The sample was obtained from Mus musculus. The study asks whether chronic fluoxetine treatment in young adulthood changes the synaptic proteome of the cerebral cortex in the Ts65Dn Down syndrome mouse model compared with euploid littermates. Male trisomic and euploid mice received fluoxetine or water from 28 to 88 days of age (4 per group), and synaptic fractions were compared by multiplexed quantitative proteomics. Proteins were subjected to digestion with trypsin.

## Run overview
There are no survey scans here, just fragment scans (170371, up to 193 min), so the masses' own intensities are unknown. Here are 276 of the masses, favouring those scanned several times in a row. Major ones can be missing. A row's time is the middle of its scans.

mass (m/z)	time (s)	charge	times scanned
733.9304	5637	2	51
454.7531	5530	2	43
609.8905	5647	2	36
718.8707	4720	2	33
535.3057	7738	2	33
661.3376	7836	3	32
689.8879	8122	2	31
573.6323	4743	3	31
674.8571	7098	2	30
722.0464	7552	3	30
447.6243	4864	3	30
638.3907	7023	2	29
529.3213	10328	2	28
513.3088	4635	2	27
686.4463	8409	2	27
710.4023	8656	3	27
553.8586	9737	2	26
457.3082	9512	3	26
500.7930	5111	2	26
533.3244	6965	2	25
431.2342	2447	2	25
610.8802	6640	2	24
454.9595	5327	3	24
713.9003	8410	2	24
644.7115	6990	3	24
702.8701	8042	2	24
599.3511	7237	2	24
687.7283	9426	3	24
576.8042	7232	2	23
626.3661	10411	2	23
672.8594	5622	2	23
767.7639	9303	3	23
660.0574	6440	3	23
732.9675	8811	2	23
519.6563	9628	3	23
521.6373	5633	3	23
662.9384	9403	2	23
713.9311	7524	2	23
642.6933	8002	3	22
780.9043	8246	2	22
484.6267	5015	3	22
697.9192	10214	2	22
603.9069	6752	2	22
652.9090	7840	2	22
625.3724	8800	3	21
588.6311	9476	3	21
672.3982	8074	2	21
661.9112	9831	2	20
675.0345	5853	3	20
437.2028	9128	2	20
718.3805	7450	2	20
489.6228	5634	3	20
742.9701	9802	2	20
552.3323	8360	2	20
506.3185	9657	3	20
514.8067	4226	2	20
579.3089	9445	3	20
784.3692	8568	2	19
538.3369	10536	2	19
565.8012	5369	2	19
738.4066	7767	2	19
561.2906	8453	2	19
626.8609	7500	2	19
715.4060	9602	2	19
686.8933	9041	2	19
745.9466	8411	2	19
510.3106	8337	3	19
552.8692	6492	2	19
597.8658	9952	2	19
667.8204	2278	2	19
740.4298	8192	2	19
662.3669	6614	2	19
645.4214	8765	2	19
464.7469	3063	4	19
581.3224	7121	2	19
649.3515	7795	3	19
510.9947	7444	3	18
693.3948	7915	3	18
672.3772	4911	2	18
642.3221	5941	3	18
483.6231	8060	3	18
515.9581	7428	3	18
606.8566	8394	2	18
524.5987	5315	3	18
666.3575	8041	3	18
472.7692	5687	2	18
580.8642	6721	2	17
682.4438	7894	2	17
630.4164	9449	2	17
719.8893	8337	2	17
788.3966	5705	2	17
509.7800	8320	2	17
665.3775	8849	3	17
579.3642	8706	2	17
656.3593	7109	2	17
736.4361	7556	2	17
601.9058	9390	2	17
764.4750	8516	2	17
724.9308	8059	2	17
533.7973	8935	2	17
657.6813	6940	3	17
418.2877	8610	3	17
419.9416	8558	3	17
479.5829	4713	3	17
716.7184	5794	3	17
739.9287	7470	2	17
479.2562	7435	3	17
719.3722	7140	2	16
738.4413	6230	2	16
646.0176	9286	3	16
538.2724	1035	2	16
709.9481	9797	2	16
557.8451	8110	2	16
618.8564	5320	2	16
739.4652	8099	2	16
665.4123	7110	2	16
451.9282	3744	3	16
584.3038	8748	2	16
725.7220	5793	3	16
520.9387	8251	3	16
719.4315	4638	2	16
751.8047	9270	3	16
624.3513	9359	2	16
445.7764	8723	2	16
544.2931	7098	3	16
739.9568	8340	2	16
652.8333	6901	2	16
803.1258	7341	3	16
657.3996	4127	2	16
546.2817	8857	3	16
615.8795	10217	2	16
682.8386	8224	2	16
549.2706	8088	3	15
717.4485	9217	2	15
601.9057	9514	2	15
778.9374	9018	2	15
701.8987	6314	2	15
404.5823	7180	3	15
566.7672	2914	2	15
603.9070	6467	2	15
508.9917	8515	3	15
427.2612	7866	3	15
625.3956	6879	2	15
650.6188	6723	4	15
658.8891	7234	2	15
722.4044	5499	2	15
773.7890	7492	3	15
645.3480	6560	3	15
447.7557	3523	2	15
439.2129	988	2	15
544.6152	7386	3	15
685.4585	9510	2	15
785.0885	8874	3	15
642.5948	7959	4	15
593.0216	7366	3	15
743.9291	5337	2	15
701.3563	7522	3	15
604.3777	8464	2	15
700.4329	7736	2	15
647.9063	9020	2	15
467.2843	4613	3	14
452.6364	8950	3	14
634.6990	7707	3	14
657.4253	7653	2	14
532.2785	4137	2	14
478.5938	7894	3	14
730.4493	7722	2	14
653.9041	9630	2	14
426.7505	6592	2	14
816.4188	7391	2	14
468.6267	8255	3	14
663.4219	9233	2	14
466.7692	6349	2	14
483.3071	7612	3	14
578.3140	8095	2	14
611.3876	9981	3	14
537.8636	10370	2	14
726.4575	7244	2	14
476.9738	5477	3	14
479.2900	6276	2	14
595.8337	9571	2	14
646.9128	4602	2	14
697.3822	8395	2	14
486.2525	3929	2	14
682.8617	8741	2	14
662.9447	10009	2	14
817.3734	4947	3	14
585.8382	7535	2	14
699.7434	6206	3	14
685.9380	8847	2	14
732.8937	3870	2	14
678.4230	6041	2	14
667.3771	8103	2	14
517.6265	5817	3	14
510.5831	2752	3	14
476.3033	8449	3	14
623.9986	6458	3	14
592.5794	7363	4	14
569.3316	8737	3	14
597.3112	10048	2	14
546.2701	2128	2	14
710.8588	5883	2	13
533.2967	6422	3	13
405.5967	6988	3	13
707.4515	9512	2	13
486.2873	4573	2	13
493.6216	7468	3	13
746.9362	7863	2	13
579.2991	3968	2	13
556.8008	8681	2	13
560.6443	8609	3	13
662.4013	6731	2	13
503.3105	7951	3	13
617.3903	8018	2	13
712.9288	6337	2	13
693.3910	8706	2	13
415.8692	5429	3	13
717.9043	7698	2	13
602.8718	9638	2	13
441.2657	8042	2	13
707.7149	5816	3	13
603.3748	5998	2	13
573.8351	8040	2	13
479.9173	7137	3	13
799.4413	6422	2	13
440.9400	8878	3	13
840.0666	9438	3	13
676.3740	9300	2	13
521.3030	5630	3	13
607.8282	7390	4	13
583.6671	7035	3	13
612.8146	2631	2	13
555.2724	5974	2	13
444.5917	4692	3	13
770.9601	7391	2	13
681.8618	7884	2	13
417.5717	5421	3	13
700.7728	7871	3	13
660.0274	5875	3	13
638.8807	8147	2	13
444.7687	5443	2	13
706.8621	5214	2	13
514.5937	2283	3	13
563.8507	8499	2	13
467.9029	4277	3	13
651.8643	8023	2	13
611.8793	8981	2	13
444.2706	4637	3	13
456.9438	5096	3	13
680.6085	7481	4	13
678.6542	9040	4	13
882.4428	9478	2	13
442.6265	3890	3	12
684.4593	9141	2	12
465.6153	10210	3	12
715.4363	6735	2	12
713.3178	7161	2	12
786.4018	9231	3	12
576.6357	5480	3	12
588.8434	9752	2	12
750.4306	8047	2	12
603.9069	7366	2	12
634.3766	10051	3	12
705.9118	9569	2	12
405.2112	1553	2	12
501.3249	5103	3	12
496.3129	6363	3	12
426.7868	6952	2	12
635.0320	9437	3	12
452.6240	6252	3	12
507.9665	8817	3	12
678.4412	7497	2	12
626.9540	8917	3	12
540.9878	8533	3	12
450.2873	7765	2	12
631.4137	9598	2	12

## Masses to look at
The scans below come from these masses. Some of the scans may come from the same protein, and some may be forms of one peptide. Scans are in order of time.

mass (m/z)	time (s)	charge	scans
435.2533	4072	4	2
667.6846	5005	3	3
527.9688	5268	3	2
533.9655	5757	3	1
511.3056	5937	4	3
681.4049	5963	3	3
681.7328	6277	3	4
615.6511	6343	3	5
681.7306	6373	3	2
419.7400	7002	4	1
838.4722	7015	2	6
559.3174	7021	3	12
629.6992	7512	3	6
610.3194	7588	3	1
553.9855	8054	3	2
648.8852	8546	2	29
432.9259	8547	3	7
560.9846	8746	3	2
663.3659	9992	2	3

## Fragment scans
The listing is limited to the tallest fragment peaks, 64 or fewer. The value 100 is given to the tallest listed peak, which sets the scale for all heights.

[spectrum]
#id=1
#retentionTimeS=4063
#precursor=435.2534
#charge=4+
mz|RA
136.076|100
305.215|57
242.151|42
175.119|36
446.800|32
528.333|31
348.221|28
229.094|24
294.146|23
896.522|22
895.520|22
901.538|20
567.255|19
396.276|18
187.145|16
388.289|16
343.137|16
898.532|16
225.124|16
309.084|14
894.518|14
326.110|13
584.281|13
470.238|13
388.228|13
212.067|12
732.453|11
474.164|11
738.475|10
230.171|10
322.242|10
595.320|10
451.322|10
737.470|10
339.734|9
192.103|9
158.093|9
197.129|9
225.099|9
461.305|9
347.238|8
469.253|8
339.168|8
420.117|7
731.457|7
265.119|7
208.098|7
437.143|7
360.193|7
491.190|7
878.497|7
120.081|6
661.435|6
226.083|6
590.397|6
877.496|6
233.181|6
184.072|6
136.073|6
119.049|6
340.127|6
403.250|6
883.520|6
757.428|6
Interpreted peaks: 175.119 y1, 339.734 y3++, 396.276 y4++, 446.800 y5++, 528.333 y6++, 242.151 b2, 470.238 b4, 584.281 b5, 158.093 y1-NH3, 590.397 y2-NH3, 661.435 y3-NH3, 225.124 b2-NH3, 339.168 b3-NH3, 567.255 b5-NH3, 343.137 internal NNN, 136.076 Imm-Y, 305.215 intact tag
Proposed peptide: LQNNNVYTIAK[TMTpro]R
Match confidence: 99%

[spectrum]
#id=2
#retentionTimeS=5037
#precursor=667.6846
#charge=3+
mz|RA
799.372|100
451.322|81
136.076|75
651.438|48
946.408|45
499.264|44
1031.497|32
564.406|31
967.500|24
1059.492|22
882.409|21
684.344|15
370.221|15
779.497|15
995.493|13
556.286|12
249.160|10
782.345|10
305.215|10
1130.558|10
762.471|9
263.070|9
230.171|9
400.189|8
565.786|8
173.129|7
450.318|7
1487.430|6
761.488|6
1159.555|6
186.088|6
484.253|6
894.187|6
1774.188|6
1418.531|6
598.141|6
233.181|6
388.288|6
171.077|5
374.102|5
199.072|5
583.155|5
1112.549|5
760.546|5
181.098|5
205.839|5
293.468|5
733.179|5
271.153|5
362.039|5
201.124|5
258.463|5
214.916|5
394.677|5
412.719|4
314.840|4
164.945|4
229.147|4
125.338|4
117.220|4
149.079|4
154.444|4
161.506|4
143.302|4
Interpreted peaks: 451.322 y1, 564.406 y2, 651.438 y3, 779.497 y4, 271.153 b2, 370.221 b3, 499.264 b4, 556.286 b5, 684.344 b6, 799.372 b7, 400.189 b7++, 946.408 b8, 1059.492 b9, 761.488 y4-H2O, 762.471 y4-NH3, 782.345 b7-NH3, 882.409 b8-CH4SO, 995.493 b9-CH4SO, 1031.497 a9, 173.129 internal SL-CO, 186.088 internal GQ, 201.124 internal SL, 263.070 internal DM[Oxidation], 136.076 Imm-Y, 305.215 intact tag
Proposed peptide: RNVEGQDM[Oxidation]LYQSLK[TMTpro]
Match confidence: 99%

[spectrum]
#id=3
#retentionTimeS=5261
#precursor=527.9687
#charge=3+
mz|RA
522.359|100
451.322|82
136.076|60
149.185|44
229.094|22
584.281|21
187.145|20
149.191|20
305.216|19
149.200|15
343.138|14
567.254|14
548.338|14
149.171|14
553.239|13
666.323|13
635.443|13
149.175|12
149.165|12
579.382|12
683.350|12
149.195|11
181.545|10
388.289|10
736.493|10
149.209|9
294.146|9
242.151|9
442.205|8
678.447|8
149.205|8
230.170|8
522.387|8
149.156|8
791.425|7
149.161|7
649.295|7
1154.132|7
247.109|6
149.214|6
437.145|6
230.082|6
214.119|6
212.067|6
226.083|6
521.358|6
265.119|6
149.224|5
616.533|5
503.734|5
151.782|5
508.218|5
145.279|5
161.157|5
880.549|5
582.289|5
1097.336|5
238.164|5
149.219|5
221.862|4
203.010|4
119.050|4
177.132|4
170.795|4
Interpreted peaks: 451.322 y1, 522.359 y2, 635.443 y3, 736.493 y4, 242.151 b2, 584.281 b5, 683.350 b6, 567.254 b5-NH3, 666.323 b6-NH3, 214.119 internal NV, 229.094 internal NN, 247.109 internal YT-H2O, 265.119 internal YT, 343.138 internal NNN, 442.205 internal NNNV, 136.076 Imm-Y, 305.216 intact tag
Proposed peptide: LQNNNVYTIAK[TMTpro]
Match confidence: 99%

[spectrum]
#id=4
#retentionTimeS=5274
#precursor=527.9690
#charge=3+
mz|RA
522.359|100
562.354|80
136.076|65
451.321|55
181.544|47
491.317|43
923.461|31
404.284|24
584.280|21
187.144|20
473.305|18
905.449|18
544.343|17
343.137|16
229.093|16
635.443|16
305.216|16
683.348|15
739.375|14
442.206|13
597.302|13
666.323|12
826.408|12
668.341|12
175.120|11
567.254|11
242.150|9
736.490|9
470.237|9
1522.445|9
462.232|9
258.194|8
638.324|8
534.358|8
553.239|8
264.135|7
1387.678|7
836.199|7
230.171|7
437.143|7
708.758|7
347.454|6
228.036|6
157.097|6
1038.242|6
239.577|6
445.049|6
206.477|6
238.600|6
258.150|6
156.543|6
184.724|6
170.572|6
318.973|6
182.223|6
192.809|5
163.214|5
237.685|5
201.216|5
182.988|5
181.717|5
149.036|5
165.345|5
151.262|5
Same precursor as scan 3 and at about the same time. Recurring here: that scan's b2, b5, b6, y1, y2, y3 and y4.
Interpreted peaks: 451.321 y1, 522.359 y2, 635.443 y3, 736.490 y4, 242.150 b2, 470.237 b4, 584.280 b5, 683.348 b6, 567.254 b5-NH3, 666.323 b6-NH3, 343.137 internal NNN, 442.206 internal NNNV, 136.076 Imm-Y, 305.216 intact tag
Proposed peptide: LQNNNVYTIAK[TMTpro]
Match confidence: 99%

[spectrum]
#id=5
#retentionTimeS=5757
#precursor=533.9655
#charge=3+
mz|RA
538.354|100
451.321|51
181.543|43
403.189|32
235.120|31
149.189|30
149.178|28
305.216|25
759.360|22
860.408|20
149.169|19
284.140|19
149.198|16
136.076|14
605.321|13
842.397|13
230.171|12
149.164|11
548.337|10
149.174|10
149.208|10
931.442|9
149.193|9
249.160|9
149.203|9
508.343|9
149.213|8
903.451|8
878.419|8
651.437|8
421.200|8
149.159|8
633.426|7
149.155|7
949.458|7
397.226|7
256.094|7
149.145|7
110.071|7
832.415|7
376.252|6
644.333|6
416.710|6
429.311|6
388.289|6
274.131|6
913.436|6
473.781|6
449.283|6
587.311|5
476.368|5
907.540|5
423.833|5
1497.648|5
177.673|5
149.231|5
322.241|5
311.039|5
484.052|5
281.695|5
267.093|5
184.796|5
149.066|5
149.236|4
Interpreted peaks: 451.321 y1, 538.354 y2, 651.437 y3, 235.120 b2, 421.200 b3, 605.321 b5, 878.419 b8, 949.458 b9, 633.426 y3-H2O, 403.189 b3-H2O, 587.311 b5-H2O, 644.333 b6-H2O, 759.360 b7-H2O, 860.408 b8-H2O, 931.442 b9-H2O, 284.140 internal PW, 397.226 internal PWI, 110.071 Imm-H, 305.216 intact tag
Proposed peptide: HPWIAGDTALSK[TMTpro]
Match confidence: 99%

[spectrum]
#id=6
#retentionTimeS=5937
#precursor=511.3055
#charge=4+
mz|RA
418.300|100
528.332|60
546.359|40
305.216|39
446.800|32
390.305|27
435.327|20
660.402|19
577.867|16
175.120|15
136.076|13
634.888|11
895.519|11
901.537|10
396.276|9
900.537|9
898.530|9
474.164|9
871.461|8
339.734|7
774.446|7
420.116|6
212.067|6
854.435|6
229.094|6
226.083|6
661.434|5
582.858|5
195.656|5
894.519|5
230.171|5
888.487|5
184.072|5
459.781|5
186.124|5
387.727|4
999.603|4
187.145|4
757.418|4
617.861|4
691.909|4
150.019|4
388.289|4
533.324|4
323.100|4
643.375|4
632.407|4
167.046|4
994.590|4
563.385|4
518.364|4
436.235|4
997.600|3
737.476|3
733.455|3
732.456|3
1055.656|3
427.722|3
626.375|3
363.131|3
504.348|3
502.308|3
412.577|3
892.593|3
Relative to scan 1, this peptide measures about 304.21 Da heavier. The peaks in common include that scan's y1, y3++, y4++, y5++ and y6++. Shifted by that mass: that scan's b2 to 546.359, b4 to 774.446, b5 to 888.487.
Interpreted peaks: 175.120 y1, 339.734 y3++, 396.276 y4++, 892.593 y5, 446.800 y5++, 1055.656 y6, 528.332 y6++, 577.867 y7++, 634.888 y8++, 691.909 y9++, 418.300 b1, 546.359 b2, 660.402 b3, 774.446 b4, 888.487 b5, 661.434 y3-NH3, 626.375 y8-NH3++, 643.375 b3-NH3, 757.418 b4-NH3, 871.461 b5-NH3, 390.305 a1, 518.364 a2, 632.407 a3, 229.094 internal NN, 504.348 internal AK[TMTpro], 136.076 Imm-Y, 305.216 intact tag
Proposed peptide: [TMTpro]-LQNNNVYTIAK[TMTpro]R
Match confidence: 99%

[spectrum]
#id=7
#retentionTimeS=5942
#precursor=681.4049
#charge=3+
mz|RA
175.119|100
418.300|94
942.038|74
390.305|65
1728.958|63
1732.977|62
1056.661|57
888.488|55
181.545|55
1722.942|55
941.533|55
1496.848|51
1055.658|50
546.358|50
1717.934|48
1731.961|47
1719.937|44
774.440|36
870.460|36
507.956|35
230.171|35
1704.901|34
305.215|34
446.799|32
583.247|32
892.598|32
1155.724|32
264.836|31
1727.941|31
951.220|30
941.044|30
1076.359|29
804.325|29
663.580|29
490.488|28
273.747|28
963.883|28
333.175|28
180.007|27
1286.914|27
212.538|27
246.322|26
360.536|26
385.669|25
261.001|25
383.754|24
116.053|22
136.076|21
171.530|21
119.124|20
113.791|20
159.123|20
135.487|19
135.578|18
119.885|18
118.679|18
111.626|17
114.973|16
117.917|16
The same neutral mass as scan 6, in a different charge state and at about the same time. Shared peaks include scan 6's b1, b2, b4, b5, y1, y5, y5++ and y6.
Interpreted peaks: 175.119 y1, 892.598 y5, 446.799 y5++, 1055.658 y6, 1496.848 y10, 418.300 b1, 546.358 b2, 774.440 b4, 888.488 b5, 390.305 a1, 136.076 Imm-Y, 305.215 intact tag, 1056.661 y6 iso1
Proposed peptide: [TMTpro]-LQNNNVYTIAK[TMTpro]R
Match confidence: 99%

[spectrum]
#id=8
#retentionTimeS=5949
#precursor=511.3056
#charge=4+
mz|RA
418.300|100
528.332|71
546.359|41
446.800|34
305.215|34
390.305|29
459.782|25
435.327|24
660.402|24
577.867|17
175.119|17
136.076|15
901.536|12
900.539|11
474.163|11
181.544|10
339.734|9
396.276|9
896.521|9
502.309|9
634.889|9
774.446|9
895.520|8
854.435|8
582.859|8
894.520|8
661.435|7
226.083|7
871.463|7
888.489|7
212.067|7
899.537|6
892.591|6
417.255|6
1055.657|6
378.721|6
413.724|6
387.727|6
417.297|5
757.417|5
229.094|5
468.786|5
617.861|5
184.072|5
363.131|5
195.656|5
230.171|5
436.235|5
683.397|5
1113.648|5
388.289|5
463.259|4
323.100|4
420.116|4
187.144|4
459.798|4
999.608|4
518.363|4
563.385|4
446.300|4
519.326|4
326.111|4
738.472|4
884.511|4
The same precursor as scan 6 and at about the same time. Recurring here: scan 6's y3++, y4++, y5, y5++, y6, y6++, y7++ and y8++.
Interpreted peaks: 175.119 y1, 339.734 y3++, 396.276 y4++, 892.591 y5, 446.800 y5++, 1055.657 y6, 528.332 y6++, 577.867 y7++, 634.889 y8++, 418.300 b1, 546.359 b2, 660.402 b3, 774.446 b4, 888.489 b5, 661.435 y3-NH3, 519.326 y6-H2O++, 683.397 y9-NH3++, 757.417 b4-NH3, 871.463 b5-NH3, 390.305 a1, 518.363 a2, 229.094 internal NN, 136.076 Imm-Y, 305.215 intact tag
Proposed peptide: [TMTpro]-LQNNNVYTIAK[TMTpro]R
Match confidence: 99%

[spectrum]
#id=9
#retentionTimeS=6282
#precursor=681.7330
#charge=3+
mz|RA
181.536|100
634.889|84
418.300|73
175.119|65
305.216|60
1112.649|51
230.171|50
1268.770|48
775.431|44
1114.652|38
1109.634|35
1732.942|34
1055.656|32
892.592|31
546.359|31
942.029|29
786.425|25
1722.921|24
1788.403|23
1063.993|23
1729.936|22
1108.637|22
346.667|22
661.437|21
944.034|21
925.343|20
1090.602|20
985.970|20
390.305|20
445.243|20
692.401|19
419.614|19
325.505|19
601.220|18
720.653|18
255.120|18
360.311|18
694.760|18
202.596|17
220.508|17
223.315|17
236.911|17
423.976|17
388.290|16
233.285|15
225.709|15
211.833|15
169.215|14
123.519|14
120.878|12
Compared with scan 8, this peptide measures about 0.98 Da heavier. Shared peaks include scan 8's b1, b2, y1, y5, y6 and y8++. Shifted by that mass: scan 8's b4 to 775.431.
Interpreted peaks: 175.119 y1, 892.592 y5, 1055.656 y6, 1268.770 y8, 634.889 y8++, 692.401 y9++, 418.300 b1, 546.359 b2, 775.431 b4, 661.437 y3-NH3, 390.305 a1, 305.216 intact tag
Proposed peptide: [TMTpro]-LQNN[Deamidated]NVYTIAK[TMTpro]R
Match confidence: 90%

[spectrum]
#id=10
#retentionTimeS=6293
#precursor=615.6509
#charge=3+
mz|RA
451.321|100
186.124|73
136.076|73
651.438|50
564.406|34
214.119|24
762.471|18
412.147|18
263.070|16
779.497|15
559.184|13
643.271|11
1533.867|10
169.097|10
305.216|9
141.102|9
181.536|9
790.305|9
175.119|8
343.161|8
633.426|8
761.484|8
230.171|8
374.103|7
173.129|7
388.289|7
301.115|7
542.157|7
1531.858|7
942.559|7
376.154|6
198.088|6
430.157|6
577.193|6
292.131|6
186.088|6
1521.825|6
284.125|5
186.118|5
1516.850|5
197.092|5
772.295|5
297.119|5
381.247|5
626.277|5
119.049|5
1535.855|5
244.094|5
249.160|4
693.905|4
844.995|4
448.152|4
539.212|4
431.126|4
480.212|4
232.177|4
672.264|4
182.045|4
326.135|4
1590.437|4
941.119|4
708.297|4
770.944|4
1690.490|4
Relative to scan 2, the neutral mass is about 156.10 Da lighter. Shared peaks include scan 2's y1, y2, y3 and y4. Moved by the same mass: that scan's b3 to 214.119 (b2 here), b4 to 343.161 (b3 here), b7 to 643.271 (b6 here), b8 to 790.305 (b7 here).
Interpreted peaks: 451.321 y1, 564.406 y2, 651.438 y3, 779.497 y4, 942.559 y5, 214.119 b2, 343.161 b3, 643.271 b6, 790.305 b7, 633.426 y3-H2O, 761.484 y4-H2O, 762.471 y4-NH3, 381.247 y4-H2O++, 197.092 b2-NH3, 326.135 b3-NH3, 772.295 b7-H2O, 186.124 a2, 186.088 internal GQ, 244.094 internal QD, 263.070 internal DM[Oxidation], 292.131 internal YQ, 301.115 internal GQD, 376.154 internal DM[Oxidation]L, 430.157 internal EGQD, 448.152 internal GQDM[Oxidation], 136.076 Imm-Y, 305.216 intact tag
Proposed peptide: NVEGQDM[Oxidation]LYQSLK[TMTpro]
Match confidence: 99%

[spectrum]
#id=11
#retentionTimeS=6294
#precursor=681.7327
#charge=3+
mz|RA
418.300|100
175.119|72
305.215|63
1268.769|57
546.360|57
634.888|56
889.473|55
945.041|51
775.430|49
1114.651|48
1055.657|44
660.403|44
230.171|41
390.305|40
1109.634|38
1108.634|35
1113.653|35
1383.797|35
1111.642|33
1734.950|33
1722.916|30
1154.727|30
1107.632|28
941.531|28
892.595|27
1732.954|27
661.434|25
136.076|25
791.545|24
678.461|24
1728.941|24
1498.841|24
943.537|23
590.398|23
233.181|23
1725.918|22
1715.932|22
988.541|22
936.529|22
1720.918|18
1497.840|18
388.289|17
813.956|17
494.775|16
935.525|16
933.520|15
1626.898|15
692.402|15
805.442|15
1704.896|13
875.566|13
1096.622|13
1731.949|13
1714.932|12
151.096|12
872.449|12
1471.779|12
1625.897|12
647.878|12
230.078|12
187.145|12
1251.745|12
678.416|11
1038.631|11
Same precursor as scan 9 and at about the same time. Shared peaks include scan 9's b2, b4, y1, y5, y6, y8, y8++ and y9++.
Interpreted peaks: 175.119 y1, 678.461 y3, 791.545 y4, 892.595 y5, 1055.657 y6, 1154.727 y7, 1268.769 y8, 634.888 y8++, 1383.797 y9, 692.402 y9++, 1497.840 y10, 1625.897 y11, 418.300 b1, 546.360 b2, 660.403 b3, 775.430 b4, 889.473 b5, 988.541 b6, 590.398 y2-NH3, 661.434 y3-NH3, 875.566 y5-NH3, 1038.631 y6-NH3, 1251.745 y8-NH3, 872.449 b5-NH3, 390.305 a1, 230.078 internal NN[Deamidated], 136.076 Imm-Y, 305.215 intact tag, 1498.841 y10 iso1, 1626.898 y11 iso1
Proposed peptide: [TMTpro]-LQNN[Deamidated]NVYTIAK[TMTpro]R
Match confidence: 99%

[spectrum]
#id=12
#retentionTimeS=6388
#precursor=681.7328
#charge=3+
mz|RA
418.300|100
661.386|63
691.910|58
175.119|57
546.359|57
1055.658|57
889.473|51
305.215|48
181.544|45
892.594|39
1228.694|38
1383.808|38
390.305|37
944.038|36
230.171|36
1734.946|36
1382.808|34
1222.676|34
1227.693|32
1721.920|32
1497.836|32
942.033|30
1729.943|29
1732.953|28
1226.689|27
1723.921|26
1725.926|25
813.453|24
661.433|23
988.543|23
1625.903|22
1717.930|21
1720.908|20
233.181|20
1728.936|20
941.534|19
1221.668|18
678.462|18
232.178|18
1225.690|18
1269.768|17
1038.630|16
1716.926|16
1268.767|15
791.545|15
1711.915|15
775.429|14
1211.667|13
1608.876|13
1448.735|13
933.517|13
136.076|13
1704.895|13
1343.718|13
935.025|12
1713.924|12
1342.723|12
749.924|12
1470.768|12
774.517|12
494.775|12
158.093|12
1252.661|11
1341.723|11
The same precursor as scan 11, but 2 min later. A modification may sit on another residue here, which would move the fragments between the two sites. Recurring here: that scan's y1, y3, y4, y5, y6, y8, y10 and y11.
Interpreted peaks: 175.119 y1, 678.462 y3, 791.545 y4, 892.594 y5, 1055.658 y6, 1268.767 y8, 1382.808 y9, 691.910 y9++, 1497.836 y10, 1625.903 y11, 813.453 y11++, 418.300 b1, 546.359 b2, 661.386 b3, 775.429 b4, 889.473 b5, 988.543 b6, 1252.661 b8, 158.093 y1-NH3, 661.433 y3-NH3, 774.517 y4-NH3, 1038.630 y6-NH3, 1608.876 y11-NH3, 390.305 a1, 136.076 Imm-Y, 305.215 intact tag, 1269.768 y8 iso1, 1383.808 y9 iso1
Proposed peptide: [TMTpro]-LQN[Deamidated]NNVYTIAK[TMTpro]R
Match confidence: 99%

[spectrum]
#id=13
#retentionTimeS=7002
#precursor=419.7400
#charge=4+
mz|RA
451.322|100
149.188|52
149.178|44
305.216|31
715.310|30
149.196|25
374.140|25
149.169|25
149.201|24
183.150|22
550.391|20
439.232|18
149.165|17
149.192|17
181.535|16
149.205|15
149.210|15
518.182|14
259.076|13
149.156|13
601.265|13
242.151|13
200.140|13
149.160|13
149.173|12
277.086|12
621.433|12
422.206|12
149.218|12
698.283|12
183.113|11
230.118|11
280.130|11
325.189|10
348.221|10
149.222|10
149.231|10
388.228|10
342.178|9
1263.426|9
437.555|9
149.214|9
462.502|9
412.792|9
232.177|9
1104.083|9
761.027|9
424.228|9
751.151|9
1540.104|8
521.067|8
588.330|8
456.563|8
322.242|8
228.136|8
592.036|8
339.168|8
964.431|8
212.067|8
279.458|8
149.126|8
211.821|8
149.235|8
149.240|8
Interpreted peaks: 451.322 y1, 550.391 y2, 621.433 y3, 277.086 b2, 374.140 b3, 601.265 b5, 715.310 b6, 259.076 b2-H2O, 698.283 b6-NH3, 325.189 internal PLN, 342.178 internal LNN, 439.232 internal PLNN, 305.216 intact tag
Proposed peptide: M[Oxidation]EPLNNLQVAVK[TMTpro]
Match confidence: 99%

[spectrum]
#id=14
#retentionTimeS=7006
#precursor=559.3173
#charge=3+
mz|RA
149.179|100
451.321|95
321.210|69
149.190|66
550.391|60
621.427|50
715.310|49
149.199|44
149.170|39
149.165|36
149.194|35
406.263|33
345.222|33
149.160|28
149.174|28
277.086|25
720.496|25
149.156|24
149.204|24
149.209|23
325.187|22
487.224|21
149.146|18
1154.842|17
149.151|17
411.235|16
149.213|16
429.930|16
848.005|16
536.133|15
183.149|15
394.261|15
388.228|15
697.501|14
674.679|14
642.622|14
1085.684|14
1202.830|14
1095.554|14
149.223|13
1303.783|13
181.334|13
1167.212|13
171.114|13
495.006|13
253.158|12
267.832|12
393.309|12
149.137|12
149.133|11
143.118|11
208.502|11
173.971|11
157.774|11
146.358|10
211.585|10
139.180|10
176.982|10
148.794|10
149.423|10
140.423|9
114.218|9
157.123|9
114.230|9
Same neutral mass as scan 13, at another charge and at about the same time. Recurring here: scan 13's b2, b6, y1, y2 and y3.
Interpreted peaks: 451.321 y1, 550.391 y2, 621.427 y3, 720.496 y4, 277.086 b2, 487.224 b4, 715.310 b6, 325.187 internal PLN
Proposed peptide: M[Oxidation]EPLNNLQVAVK[TMTpro]
Match confidence: 99%

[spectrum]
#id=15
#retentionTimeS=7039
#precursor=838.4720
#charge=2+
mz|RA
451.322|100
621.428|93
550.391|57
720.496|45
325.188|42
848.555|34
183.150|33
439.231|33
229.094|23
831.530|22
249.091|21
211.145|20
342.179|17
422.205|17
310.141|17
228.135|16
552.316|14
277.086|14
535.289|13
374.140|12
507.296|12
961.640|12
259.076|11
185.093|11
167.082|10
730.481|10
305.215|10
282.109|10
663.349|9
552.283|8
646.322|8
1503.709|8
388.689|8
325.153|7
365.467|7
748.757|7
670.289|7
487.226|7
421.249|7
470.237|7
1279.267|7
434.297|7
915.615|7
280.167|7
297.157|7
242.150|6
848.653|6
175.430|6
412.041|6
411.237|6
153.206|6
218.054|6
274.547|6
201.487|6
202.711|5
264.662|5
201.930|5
Same neutral mass as scan 14, at another charge. Recurring here: that scan's b2, b4, y1, y2, y3 and y4.
Interpreted peaks: 451.322 y1, 550.391 y2, 621.428 y3, 720.496 y4, 848.555 y5, 961.640 y6, 277.086 b2, 374.140 b3, 487.226 b4, 434.297 y1-NH3, 831.530 y5-NH3, 259.076 b2-H2O, 310.141 b3-CH4SO, 249.091 a2, 183.150 internal PL-CO, 211.145 internal PL, 228.135 internal LN, 229.094 internal NN, 242.150 internal LQ, 325.188 internal PLN, 342.179 internal LNN, 439.231 internal PLNN, 470.237 internal NNLQ, 552.316 internal PLNNL, 305.215 intact tag
Proposed peptide: M[Oxidation]EPLNNLQVAVK[TMTpro]
Match confidence: 99%

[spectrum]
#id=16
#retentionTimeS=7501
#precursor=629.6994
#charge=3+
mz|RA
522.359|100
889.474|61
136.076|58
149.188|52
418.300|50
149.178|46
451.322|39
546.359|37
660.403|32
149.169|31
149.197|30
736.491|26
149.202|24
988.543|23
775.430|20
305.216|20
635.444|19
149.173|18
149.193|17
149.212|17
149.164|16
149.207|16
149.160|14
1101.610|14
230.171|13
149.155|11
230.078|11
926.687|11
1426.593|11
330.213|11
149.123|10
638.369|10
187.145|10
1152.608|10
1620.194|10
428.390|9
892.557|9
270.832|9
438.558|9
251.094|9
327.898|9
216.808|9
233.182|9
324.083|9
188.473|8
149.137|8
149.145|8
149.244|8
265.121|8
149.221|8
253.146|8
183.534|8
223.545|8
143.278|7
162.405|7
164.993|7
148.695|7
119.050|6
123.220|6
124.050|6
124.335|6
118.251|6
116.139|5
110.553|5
Against scan 11, the neutral mass is about 156.10 Da lighter. The peaks in common include that scan's b1, b2, b3, b4, b5 and b6. Moved by the same mass: that scan's y3 to 522.359 (y2 here), y4 to 635.444 (y3 here), y5 to 736.491 (y4 here).
Interpreted peaks: 451.322 y1, 522.359 y2, 635.444 y3, 736.491 y4, 418.300 b1, 546.359 b2, 660.403 b3, 775.430 b4, 889.474 b5, 988.543 b6, 230.078 internal NN[Deamidated], 265.121 internal YT, 136.076 Imm-Y, 305.216 intact tag
Proposed peptide: [TMTpro]-LQNN[Deamidated]NVYTIAK[TMTpro]
Match confidence: 95%

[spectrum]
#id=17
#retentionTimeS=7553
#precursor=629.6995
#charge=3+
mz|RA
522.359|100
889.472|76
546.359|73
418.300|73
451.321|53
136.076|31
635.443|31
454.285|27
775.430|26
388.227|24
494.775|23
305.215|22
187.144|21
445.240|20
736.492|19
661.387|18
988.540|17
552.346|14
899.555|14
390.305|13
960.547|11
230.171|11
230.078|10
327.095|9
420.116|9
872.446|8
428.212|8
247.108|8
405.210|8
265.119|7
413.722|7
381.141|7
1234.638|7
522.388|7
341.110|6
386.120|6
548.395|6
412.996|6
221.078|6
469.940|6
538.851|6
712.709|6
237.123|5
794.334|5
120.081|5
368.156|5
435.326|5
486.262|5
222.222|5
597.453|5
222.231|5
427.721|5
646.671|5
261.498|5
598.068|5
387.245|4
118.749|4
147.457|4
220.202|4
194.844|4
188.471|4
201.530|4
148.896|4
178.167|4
Same precursor as scan 16. A modification may sit on another residue here, which would move the fragments between the two sites. Recurring here: scan 16's b2, b4, b5, b6, y1, y2, y3 and y4.
Interpreted peaks: 451.321 y1, 522.359 y2, 635.443 y3, 736.492 y4, 899.555 y5, 418.300 b1, 546.359 b2, 661.387 b3, 775.430 b4, 889.472 b5, 988.540 b6, 872.446 b5-NH3, 1234.638 b8-H2O, 390.305 a1, 960.547 a6, 230.078 internal N[Deamidated]N, 237.123 internal YT-CO, 247.108 internal YT-H2O, 265.119 internal YT, 136.076 Imm-Y, 305.215 intact tag
Proposed peptide: [TMTpro]-LQN[Deamidated]NNVYTIAK[TMTpro]
Match confidence: 98%

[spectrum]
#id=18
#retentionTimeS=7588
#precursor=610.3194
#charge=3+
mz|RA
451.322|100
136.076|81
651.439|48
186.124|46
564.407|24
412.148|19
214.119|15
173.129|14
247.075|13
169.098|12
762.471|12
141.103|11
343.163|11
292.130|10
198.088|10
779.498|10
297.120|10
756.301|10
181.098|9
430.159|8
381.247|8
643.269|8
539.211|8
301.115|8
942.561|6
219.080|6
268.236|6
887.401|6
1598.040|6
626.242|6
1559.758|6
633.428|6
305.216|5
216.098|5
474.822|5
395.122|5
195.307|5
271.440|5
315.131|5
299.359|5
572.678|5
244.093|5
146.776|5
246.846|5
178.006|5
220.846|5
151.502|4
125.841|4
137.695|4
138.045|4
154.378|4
Relative to scan 10, the neutral mass is about 15.99 Da lighter. Shared peaks include that scan's b2, b3, b6, y1, y2, y3, y4 and y5.
Interpreted peaks: 451.322 y1, 564.407 y2, 651.439 y3, 779.498 y4, 942.561 y5, 214.119 b2, 343.163 b3, 643.269 b6, 887.401 b8, 633.428 y3-H2O, 762.471 y4-NH3, 381.247 y4-H2O++, 626.242 b6-NH3, 756.301 b7-H2O, 186.124 a2, 198.088 internal QS-H2O, 216.098 internal QS, 219.080 internal DM-CO, 244.093 internal QD, 247.075 internal DM, 292.130 internal YQ, 297.120 internal EGQ-H2O, 301.115 internal GQD, 315.131 internal EGQ, 430.159 internal EGQD, 136.076 Imm-Y, 305.216 intact tag
Proposed peptide: NVEGQDMLYQSLK[TMTpro]
Match confidence: 99%

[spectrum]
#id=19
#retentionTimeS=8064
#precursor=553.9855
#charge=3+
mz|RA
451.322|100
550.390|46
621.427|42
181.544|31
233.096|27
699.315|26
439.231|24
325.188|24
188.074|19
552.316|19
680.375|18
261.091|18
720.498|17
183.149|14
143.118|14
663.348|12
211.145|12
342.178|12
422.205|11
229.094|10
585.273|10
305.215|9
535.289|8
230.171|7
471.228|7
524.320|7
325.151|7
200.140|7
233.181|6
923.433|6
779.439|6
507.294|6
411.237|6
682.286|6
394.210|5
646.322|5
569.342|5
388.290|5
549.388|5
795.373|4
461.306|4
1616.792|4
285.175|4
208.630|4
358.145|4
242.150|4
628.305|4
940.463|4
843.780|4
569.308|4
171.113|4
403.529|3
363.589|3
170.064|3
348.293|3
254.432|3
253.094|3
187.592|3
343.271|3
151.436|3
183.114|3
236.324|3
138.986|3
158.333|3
Relative to scan 15, this peptide measures about 15.99 Da lighter. Shared peaks include scan 15's y1, y2, y3 and y4. Shifted by that mass: that scan's b2 to 261.091, b3 to 358.145, b4 to 471.228.
Interpreted peaks: 451.322 y1, 550.390 y2, 621.427 y3, 720.498 y4, 261.091 b2, 358.145 b3, 471.228 b4, 585.273 b5, 699.315 b6, 940.463 b8, 682.286 b6-NH3, 795.373 b7-NH3, 923.433 b8-NH3, 233.096 a2, 143.118 internal VA-CO, 171.113 internal VA, 183.149 internal PL-CO, 211.145 internal PL, 229.094 internal NN, 242.150 internal LQ, 325.188 internal PLN, 342.178 internal LNN, 439.231 internal PLNN, 552.316 internal PLNNL, 680.375 internal PLNNLQ, 305.215 intact tag
Proposed peptide: MEPLNNLQVAVK[TMTpro]
Match confidence: 99%

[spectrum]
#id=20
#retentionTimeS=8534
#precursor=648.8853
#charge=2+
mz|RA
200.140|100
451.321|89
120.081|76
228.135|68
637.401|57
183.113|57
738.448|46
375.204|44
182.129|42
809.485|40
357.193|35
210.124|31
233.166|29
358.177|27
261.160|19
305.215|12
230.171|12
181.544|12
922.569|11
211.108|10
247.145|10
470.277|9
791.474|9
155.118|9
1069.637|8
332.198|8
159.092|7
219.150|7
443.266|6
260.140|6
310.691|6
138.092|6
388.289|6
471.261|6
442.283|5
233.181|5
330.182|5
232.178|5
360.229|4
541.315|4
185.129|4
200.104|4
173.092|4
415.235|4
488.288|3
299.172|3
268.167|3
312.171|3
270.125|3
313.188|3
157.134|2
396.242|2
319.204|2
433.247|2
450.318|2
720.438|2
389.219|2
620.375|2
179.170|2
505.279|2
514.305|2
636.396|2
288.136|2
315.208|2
Interpreted peaks: 451.321 y1, 637.401 y2, 738.448 y3, 809.485 y4, 922.569 y5, 1069.637 y6, 228.135 b2, 375.204 b3, 488.288 b4, 620.375 y2-NH3, 720.438 y3-H2O, 791.474 y4-H2O, 396.242 y4-H2O++, 210.124 b2-H2O, 211.108 b2-NH3, 357.193 b3-H2O, 358.177 b3-NH3, 470.277 b4-H2O, 471.261 b4-NH3, 541.315 b5-H2O, 200.140 a2, 157.134 internal LA-CO, 173.092 internal AT, 185.129 internal LA, 219.150 internal VF-CO, 233.166 internal FL-CO, 247.145 internal VF, 260.140 internal TW-CO, 261.160 internal FL, 270.125 internal TW-H2O, 288.136 internal TW, 332.198 internal FLA, 360.229 internal VFL, 433.247 internal FLAT, 120.081 Imm-F, 159.092 Imm-W, 305.215 intact tag
Proposed peptide: QVFLATWK[TMTpro]
Match confidence: 99%

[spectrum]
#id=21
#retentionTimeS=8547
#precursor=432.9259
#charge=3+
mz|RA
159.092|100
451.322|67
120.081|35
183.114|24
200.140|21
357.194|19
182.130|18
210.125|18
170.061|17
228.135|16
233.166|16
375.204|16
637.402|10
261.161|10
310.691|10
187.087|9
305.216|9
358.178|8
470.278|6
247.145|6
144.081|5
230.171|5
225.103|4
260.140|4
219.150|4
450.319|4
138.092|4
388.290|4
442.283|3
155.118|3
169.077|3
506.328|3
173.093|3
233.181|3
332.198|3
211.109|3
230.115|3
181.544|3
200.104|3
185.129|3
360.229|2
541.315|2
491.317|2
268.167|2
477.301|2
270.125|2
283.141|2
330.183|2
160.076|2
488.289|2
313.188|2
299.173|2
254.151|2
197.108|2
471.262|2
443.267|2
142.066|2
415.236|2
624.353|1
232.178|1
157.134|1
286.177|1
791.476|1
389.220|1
Same neutral mass as scan 20, in a different charge state and at about the same time. Recurring here: scan 20's b2, b3, b4, y1 and y2.
Interpreted peaks: 451.322 y1, 637.402 y2, 228.135 b2, 375.204 b3, 488.289 b4, 310.691 y2-NH3++, 791.476 y4-H2O, 210.125 b2-H2O, 211.109 b2-NH3, 357.194 b3-H2O, 358.178 b3-NH3, 470.278 b4-H2O, 471.262 b4-NH3, 541.315 b5-H2O, 200.140 a2, 157.134 internal LA-CO, 173.093 internal AT, 185.129 internal LA, 219.150 internal VF-CO, 233.166 internal FL-CO, 247.145 internal VF, 261.161 internal FL, 268.167 internal LAT-H2O, 286.177 internal LAT, 332.198 internal FLA, 360.229 internal VFL, 120.081 Imm-F, 159.092 Imm-W, 305.216 intact tag
Proposed peptide: QVFLATWK[TMTpro]
Match confidence: 99%

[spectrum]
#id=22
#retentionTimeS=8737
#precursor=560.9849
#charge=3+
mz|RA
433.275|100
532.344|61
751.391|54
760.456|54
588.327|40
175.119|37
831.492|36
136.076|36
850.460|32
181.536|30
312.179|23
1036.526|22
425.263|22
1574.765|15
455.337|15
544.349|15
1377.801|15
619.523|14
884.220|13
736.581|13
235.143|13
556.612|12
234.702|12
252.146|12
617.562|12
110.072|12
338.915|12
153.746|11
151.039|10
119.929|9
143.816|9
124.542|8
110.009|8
Interpreted peaks: 175.119 y1, 312.179 y2, 425.263 y3, 588.327 y4, 751.391 y5, 850.460 y6, 1036.526 y8, 433.275 b1, 532.344 b2, 760.456 b4, 831.492 b5, 110.072 Imm-H, 136.076 Imm-Y
Proposed peptide: [TMTpro]-QVLDAVYYLHR
Match confidence: 99%

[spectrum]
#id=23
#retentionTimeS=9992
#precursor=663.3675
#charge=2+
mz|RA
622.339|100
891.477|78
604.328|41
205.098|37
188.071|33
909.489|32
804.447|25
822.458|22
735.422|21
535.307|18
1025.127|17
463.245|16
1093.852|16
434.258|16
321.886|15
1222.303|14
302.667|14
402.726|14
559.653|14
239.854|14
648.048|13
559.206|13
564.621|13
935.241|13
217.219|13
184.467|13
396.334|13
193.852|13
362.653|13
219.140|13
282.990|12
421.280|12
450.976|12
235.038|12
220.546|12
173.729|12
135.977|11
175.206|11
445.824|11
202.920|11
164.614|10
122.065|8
Interpreted peaks: 205.098 y1, 434.258 b1, 535.307 b2, 622.339 b3, 735.422 b4, 822.458 b5, 909.489 b6, 604.328 b3-H2O, 804.447 b5-H2O, 891.477 b6-H2O
Proposed peptide: [TMTpro]-ETSISSVIW
Match confidence: 99%

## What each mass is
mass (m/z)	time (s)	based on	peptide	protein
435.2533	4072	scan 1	LQNNNVYTIAK[TMTpro]R	Ap2b1
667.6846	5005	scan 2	RNVEGQDM[Oxidation]LYQSLK[TMTpro]	Ap2b1 (or a close relative)
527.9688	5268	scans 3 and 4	LQNNNVYTIAK[TMTpro]	Ap2b1
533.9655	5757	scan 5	HPWIAGDTALSK[TMTpro]	Camk1d
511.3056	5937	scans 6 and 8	[TMTpro]-LQNNNVYTIAK[TMTpro]R	Ap2b1
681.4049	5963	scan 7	[TMTpro]-LQNNNVYTIAK[TMTpro]R	Ap2b1
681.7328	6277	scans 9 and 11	[TMTpro]-LQNN[Deamidated]NVYTIAK[TMTpro]R	Ap2b1
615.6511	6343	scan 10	NVEGQDM[Oxidation]LYQSLK[TMTpro]	Ap2b1 (or a close relative)
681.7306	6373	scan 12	[TMTpro]-LQN[Deamidated]NNVYTIAK[TMTpro]R	Ap2b1
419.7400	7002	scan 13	M[Oxidation]EPLNNLQVAVK[TMTpro]	Ap2b1 (or a close relative)
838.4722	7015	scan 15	M[Oxidation]EPLNNLQVAVK[TMTpro]	Ap2b1 (or a close relative)
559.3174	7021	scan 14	M[Oxidation]EPLNNLQVAVK[TMTpro]	Ap2b1 (or a close relative)
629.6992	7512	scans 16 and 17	[TMTpro]-LQN[Deamidated]NNVYTIAK[TMTpro]	Ap2b1
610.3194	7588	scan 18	NVEGQDMLYQSLK[TMTpro]	Ap2b1 (or a close relative)
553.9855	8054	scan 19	MEPLNNLQVAVK[TMTpro]	Ap2b1 (or a close relative)
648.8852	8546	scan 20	QVFLATWK[TMTpro]	Ap2b1
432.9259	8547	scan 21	QVFLATWK[TMTpro]	Ap2b1
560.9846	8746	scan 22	[TMTpro]-QVLDAVYYLHR	Camk1d
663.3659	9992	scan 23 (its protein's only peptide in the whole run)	[TMTpro]-ETSISSVIW	Il1rapl1 (rests on one peptide)

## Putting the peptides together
- Scans 1, 2, 3, 4, 6, 7, 8, 9, 10, 11, 12, 13, 14, 15, 16, 17, 18, 19, 20 and 21: 6 peptides of AP-2 complex subunit beta (Ap2b1, Q9DBG3). These scans cover residues 797-808, 835-842 and 868-892 of its 937 residues. 3 of the peptides could also come from a close relative.
- Scans 5 and 22: 2 peptides of Calcium/calmodulin-dependent protein kinase type 1D (Camk1d, Q8BW96). These scans cover residues 127-137 and 276-287 of its 385 residues.